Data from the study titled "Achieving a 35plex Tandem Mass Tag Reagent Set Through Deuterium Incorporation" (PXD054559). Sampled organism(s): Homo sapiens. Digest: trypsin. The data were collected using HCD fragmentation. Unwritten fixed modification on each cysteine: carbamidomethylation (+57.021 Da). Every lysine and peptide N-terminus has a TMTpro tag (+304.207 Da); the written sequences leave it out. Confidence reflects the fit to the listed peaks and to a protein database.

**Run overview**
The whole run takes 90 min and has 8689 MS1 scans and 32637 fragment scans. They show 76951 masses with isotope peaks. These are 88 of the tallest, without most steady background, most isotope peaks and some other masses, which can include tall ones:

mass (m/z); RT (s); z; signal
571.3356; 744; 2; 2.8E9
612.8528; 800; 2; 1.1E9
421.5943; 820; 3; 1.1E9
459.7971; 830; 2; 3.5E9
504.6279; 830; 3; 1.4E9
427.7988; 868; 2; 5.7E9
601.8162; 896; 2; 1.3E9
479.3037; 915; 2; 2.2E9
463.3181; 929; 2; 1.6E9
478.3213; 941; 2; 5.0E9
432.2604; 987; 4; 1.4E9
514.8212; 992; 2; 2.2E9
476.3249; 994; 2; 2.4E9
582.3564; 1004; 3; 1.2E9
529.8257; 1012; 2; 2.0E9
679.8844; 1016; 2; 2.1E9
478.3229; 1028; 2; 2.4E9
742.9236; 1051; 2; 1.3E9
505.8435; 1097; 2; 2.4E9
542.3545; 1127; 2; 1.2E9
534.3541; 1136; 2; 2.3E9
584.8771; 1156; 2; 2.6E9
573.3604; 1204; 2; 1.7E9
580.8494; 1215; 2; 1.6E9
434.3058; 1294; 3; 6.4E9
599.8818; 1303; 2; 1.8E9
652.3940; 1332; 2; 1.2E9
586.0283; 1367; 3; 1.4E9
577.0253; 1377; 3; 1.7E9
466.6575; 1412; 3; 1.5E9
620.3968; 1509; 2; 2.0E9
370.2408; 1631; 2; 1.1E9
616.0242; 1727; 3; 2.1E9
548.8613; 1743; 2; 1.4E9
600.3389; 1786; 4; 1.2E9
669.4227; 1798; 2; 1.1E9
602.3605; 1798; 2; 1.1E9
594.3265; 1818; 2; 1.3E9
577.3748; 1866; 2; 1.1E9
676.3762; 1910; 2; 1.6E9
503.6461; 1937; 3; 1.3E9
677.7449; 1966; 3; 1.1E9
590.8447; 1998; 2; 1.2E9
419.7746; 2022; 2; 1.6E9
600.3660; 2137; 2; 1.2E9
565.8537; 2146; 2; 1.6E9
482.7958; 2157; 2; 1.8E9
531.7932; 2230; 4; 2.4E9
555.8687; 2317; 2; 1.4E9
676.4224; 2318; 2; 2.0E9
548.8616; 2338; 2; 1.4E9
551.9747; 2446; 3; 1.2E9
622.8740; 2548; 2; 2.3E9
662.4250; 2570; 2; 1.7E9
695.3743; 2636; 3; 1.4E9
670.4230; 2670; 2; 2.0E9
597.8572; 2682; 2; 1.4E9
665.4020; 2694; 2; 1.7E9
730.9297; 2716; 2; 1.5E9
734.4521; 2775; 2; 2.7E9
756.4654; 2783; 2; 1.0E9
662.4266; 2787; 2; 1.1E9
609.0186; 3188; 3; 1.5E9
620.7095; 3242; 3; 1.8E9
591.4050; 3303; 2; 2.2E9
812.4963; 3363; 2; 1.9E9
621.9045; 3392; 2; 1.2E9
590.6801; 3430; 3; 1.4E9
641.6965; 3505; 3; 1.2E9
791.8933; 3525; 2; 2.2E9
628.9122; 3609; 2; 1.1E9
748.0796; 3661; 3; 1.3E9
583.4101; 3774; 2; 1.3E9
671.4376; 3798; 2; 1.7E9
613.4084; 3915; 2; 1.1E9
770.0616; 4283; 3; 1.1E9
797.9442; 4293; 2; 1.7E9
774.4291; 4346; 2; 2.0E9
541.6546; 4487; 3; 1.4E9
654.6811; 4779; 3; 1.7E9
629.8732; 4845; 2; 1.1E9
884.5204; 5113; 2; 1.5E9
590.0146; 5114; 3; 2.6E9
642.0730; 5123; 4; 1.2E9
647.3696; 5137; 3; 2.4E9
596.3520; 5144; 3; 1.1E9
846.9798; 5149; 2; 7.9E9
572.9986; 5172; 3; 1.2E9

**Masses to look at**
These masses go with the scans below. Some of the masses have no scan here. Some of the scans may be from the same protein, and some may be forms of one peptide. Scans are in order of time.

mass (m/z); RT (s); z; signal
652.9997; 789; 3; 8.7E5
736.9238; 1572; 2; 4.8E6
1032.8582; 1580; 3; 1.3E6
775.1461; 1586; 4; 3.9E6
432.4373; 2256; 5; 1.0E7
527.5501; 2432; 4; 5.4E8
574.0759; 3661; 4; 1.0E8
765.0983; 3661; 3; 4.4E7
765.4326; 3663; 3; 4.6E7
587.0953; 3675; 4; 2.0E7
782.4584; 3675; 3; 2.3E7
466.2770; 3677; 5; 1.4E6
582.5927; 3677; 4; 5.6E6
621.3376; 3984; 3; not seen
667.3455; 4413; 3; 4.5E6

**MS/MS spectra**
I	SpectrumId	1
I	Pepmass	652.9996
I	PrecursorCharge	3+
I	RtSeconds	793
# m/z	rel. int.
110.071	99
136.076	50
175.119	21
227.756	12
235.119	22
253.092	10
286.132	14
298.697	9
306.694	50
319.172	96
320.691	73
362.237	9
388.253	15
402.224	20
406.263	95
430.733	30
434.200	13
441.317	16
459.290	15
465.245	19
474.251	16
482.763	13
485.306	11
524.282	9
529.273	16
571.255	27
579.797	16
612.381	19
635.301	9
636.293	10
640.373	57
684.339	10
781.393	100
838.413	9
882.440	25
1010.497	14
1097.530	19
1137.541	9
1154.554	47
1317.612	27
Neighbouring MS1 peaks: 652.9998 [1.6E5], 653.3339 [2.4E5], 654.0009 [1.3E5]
Ion assignments:
110.071,imm(H)
136.076,imm(Y)
175.119,y1
235.119,int(PH)
253.092,int(HD)
286.132,y5(2+)
319.172,y3
320.691,b3(2+)
402.224,b4(2+)
406.263,b1
430.733,b5(2+)
434.200,y4
465.245,b6-18(2+)
474.251,b6(2+)
485.306,b2-18
529.273,b7-18(2+)
571.255,y5
579.797,b8-18(2+)
612.381,a3
640.373,b3
684.339,y6
781.393,y7
882.440,y8
1010.497,y9
1097.530,y10
1137.541,y11-17
1154.554,y11
1317.612,y12
Shortlist:
- TPHYGSQTPLHDGSR (99%)

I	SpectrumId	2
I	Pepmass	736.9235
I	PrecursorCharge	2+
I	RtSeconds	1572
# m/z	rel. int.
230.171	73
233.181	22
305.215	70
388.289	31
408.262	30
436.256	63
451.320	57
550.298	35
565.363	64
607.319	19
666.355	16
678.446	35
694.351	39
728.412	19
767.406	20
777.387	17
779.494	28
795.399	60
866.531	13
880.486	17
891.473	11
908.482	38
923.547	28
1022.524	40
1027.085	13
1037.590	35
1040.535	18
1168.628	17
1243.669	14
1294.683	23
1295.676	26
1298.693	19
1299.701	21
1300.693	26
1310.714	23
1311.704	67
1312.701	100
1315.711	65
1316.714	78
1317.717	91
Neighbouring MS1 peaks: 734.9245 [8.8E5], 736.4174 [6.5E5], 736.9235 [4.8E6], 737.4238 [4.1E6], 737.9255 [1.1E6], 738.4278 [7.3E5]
Ion assignments:
305.215,whole tag
408.262,a1
436.256,b1
451.320,y1
550.298,b2
565.363,y2
607.319,b3
666.355,a4
678.446,y3
694.351,b4
728.412,parent-17(2+)
767.406,a5
777.387,b5-18
779.494,y4
795.399,b5
866.531,y5
880.486,a6
908.482,b6
923.547,y6
1022.524,b7
1037.590,y7
Shortlist:
- MNGSTLNK (99%)

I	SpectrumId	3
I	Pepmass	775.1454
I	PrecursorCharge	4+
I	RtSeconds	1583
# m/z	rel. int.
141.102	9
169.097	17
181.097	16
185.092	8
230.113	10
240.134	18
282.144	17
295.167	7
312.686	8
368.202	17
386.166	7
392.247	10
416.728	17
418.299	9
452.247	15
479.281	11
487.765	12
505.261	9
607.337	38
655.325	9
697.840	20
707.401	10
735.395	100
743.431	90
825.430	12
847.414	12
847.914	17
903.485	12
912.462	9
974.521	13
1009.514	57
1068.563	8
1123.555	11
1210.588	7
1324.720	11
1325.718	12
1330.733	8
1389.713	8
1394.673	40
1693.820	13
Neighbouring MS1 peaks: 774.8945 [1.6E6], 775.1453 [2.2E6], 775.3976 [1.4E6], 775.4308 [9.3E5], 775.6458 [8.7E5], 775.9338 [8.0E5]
Ion assignments:
141.102,int(PA-28)
169.097,int(PA)
181.097,y4(3+)
185.092,int(PS)
230.113,int(TQ)
240.134,int(PAA)
386.166,int(PSSN)
392.247,b1
479.281,b2
505.261,y9(2+)
607.337,b3
655.325,y5
697.840,y13(2+)
707.401,a4
735.395,b4
825.430,y7
847.414,y16(2+)
847.914,y16(2+)+i
903.485,b6
912.462,y8
974.521,b7
1009.514,y9
1123.555,y10
1210.588,y11
1394.673,y13
1693.820,y16
Shortlist:
- SSQQPAASTQLPTTPSSNPSGLNQHTR as its M+1 isotope (95%)

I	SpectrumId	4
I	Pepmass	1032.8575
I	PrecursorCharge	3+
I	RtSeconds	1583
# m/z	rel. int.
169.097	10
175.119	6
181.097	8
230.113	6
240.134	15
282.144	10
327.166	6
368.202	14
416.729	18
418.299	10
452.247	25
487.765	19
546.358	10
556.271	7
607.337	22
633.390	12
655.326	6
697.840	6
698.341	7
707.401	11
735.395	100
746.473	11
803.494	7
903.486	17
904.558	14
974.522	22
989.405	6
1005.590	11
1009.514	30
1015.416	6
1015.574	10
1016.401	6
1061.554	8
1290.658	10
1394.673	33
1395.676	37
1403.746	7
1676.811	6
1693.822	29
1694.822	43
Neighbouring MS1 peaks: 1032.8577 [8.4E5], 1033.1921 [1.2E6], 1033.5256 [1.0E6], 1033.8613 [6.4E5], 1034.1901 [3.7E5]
Ion assignments:
169.097,int(PA)
175.119,y1
230.113,int(TQ)
240.134,int(PAA)
327.166,int(PAAS)
556.271,int(PAASTQ)
607.337,b3
655.326,y5
697.840,y13(2+)
698.341,y13(2+)+i
707.401,a4
735.395,b4
903.486,b6
974.522,b7
1009.514,y9
1061.554,b8
1290.658,b10
1394.673,y13
1395.676,y13+i
1403.746,b11
1693.822,y16
1694.822,y16+i
Shortlist:
- SSQQPAASTQLPTTPSSNPSGLNQHTR (90%)

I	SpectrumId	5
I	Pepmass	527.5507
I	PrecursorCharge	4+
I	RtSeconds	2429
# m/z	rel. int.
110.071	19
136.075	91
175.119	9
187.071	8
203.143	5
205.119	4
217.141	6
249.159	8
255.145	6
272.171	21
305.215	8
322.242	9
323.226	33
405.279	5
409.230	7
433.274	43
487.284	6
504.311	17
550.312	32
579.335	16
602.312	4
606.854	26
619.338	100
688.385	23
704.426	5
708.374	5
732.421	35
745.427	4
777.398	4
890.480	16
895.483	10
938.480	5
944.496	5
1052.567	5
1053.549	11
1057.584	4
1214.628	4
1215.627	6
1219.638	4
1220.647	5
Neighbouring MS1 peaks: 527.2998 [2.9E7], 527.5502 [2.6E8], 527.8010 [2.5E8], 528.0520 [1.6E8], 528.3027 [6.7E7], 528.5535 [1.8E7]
Ion assignments: none made
Shortlist: no reliable match

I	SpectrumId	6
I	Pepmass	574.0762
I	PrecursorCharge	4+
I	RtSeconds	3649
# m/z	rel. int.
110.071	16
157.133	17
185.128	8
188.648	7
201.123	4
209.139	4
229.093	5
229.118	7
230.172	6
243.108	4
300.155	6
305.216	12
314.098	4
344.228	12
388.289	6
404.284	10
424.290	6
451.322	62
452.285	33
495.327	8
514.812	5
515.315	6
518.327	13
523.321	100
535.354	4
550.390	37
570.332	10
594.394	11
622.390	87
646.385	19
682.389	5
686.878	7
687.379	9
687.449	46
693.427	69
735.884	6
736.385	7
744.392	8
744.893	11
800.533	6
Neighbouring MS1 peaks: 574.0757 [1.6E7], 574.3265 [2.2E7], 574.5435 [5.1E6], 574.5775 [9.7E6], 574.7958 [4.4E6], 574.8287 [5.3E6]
Ion assignments:
110.071,imm(H)
157.133,int(AL-28)
185.128,int(AL)
201.123,int(LD-28)
229.093,int(NN)
229.118,int(LD)
243.108,int(QN)
300.155,int(ALD)
305.216,whole tag
344.228,y3(2+)
424.290,a1
451.322,y1
452.285,b1
495.327,a2
514.812,y6(2+)
515.315,y6(2+)+i
523.321,b2
550.390,y2
570.332,y7-17(2+)
594.394,a3
622.390,b3
686.878,y9(2+)
687.379,y9(2+)+i
687.449,y3
693.427,b4
735.884,y10-17(2+)
736.385,y10-17(2+)+i
744.392,y10(2+)
744.893,y10(2+)+i
800.533,y4
Shortlist:
- FAVALDSEQNNIHVK (99%)

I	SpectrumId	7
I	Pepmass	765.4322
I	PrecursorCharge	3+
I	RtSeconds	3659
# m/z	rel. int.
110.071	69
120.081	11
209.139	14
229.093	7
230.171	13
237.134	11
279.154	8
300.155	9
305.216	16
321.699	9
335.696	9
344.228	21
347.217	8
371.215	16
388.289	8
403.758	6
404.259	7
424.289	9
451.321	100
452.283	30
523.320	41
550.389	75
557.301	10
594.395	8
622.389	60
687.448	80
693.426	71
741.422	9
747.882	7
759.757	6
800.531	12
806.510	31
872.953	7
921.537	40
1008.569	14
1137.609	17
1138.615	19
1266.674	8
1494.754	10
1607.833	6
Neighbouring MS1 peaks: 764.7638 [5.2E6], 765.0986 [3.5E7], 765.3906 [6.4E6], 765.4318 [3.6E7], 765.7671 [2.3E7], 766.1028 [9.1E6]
Ion assignments:
110.071,imm(H)
120.081,imm(F)
209.139,int(HV-28)
229.093,int(NN)
237.134,int(HV)
300.155,int(ALD)
305.216,whole tag
344.228,y3(2+)
424.289,a1
451.321,y1
452.283,b1
523.320,b2
550.389,y2
594.395,a3
622.389,b3
687.448,y3
693.426,b4
800.531,y4
806.510,b5
921.537,b6
1008.569,b7
1137.609,b8
1138.615,b8+i
Shortlist:
- FAVALDSEQNNIHVK as its M+1 isotope (80%)
- FAVALDSEQNN(deam)IHVK (5%)

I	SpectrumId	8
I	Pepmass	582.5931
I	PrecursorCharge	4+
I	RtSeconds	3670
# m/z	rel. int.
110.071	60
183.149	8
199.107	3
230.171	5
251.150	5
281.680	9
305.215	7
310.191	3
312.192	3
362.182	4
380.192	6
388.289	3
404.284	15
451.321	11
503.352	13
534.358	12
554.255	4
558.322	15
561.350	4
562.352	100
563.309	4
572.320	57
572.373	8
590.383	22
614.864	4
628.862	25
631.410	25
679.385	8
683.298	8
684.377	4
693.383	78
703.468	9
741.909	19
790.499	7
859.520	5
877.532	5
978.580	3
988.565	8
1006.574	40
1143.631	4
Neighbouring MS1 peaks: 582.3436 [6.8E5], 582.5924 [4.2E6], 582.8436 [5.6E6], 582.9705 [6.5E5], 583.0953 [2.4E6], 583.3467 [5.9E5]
Ion assignments:
110.071,imm(H)
199.107,int(TP)
251.150,int(HL)
305.215,whole tag
312.192,int(PIT)
362.182,int(EHL-18)
380.192,int(EHL)
404.284,b1
451.321,y1
503.352,b2
534.358,y2
572.320,b8(2+)
572.373,b3-18
590.383,b3
628.862,b9(2+)
631.410,y3
684.377,b10-18(2+)
693.383,b10(2+)
703.468,b4
741.909,b11(2+)
790.499,b5
859.520,b6-18
877.532,b6
978.580,a7
988.565,b7-18
1006.574,b7
1143.631,b8
Shortlist:
- VVSISSEHLEPITPT(-h2o)K (90%)

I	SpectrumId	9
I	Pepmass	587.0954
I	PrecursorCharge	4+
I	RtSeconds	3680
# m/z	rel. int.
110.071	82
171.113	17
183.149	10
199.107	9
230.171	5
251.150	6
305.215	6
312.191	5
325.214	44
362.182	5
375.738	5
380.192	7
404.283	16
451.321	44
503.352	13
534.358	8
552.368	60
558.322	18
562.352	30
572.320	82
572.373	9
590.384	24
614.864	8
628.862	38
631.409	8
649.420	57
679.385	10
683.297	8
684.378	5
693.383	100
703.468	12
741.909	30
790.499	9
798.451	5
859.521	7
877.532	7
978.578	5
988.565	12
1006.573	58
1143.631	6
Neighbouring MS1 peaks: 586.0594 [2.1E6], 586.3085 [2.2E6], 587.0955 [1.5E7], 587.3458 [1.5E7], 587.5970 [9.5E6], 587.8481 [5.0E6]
Compared with scan 8, this peptide measures about 18.01 Da heavier. Shared peaks include scan 8's b6, b7, b8, b8(2+), b9(2+), b10(2+), b11(2+) and y1. Moved by the same mass: scan 8's y2 to 552.368, y3 to 649.420.
Ion assignments:
110.071,imm(H)
171.113,int(TP-28)
199.107,int(TP)
251.150,int(HL)
305.215,whole tag
312.191,int(PIT)
325.214,y3(2+)
362.182,int(EHL-18)
375.738,y4(2+)
380.192,int(EHL)
404.283,b1
451.321,y1
503.352,b2
534.358,y2-18
552.368,y2
572.320,b8(2+)
572.373,b3-18
590.384,b3
628.862,b9(2+)
631.409,y3-18
649.420,y3
684.378,b10-18(2+)
693.383,b10(2+)
703.468,b4
741.909,b11(2+)
790.499,b5
798.451,b12(2+)
859.521,b6-18
877.532,b6
978.578,a7
988.565,b7-18
1006.573,b7
1143.631,b8
Shortlist:
- VVSISSEHLEPITPTK (99%)

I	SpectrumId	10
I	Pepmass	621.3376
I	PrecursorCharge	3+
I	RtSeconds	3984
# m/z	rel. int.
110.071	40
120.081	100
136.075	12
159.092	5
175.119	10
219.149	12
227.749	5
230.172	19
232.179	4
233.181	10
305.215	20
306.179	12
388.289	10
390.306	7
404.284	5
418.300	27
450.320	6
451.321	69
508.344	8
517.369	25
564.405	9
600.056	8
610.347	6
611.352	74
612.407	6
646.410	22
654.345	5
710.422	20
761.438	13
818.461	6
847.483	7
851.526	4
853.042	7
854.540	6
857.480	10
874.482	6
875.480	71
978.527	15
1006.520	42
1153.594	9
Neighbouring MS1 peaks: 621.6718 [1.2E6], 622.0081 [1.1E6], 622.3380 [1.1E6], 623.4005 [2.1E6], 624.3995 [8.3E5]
Ion assignments:
120.081,imm(F)
305.215,whole tag
306.179,y2(2+)
390.306,a1
418.300,b1
451.321,y1
517.369,b2
611.352,y2
646.410,b3
710.422,y3
Shortlist:
- LVENGGMFVCK (90%)

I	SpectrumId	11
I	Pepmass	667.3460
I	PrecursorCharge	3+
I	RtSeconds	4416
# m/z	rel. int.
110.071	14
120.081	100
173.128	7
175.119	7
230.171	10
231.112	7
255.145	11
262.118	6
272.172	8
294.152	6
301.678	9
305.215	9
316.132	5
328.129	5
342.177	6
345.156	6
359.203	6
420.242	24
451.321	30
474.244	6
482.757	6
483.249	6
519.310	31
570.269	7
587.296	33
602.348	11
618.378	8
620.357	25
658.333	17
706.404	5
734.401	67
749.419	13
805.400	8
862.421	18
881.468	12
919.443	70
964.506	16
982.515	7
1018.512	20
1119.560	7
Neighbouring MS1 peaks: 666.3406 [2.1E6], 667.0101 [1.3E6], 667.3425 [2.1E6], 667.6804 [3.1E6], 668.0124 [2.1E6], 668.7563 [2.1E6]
Ion assignments:
120.081,imm(F)
175.119,y1
255.145,y2-17
262.118,int(NF)
272.172,y2
294.152,y5(2+)
305.215,whole tag
316.132,int(PMS)
342.177,y3-17
359.203,y3
420.242,b1
519.310,b2
570.269,y5-17
587.296,y5
602.348,b3-18
620.357,b3
658.333,y6
706.404,a4
734.401,b4
805.400,y7
862.421,y8
881.468,b5
919.443,y9
964.506,b6-18
982.515,b6
1018.512,y10
1119.560,y11
Shortlist:
- DVTNFTVGGFAPMSPR (99%)

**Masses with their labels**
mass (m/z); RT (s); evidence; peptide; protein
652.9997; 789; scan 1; TPHYGSQTPLHDGSR; SUPT5H
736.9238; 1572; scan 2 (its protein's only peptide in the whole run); MNGSTLNK; USP48 (rests on one peptide)
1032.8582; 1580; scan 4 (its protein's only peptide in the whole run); SSQQPAASTQLPTTPSSNPSGLNQHTR; NGLY1 (rests on one peptide)
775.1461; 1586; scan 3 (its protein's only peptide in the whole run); SSQQPAASTQLPTTPSSNPSGLNQHTR as its M+1 isotope; NGLY1 (rests on one peptide)
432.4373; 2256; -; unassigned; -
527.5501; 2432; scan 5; unassigned; -
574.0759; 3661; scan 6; FAVALDSEQNNIHVK; SUPT5H
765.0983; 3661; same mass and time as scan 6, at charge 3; FAVALDSEQNNIHVK; SUPT5H
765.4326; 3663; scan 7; FAVALDSEQNNIHVK as its M+1 isotope (uncertain); SUPT5H
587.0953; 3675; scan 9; VVSISSEHLEPITPTK; SUPT5H
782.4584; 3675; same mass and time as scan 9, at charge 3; VVSISSEHLEPITPTK; SUPT5H
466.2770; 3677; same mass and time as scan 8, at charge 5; VVSISSEHLEPITPT(-h2o)K; SUPT5H
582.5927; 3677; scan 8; VVSISSEHLEPITPT(-h2o)K; SUPT5H
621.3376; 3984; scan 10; LVENGGMFVCK; SUPT5H
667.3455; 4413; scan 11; DVTNFTVGGFAPMSPR; SUPT5H

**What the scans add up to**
- Scans 1, 6, 7, 8, 9, 10 and 11: 5 peptides of Transcription elongation factor SPT5 (SUPT5H, O00267). These scans cover residues 583-597, 629-639, 653-668, 799-813 and 1022-1037 of its 1087 residues.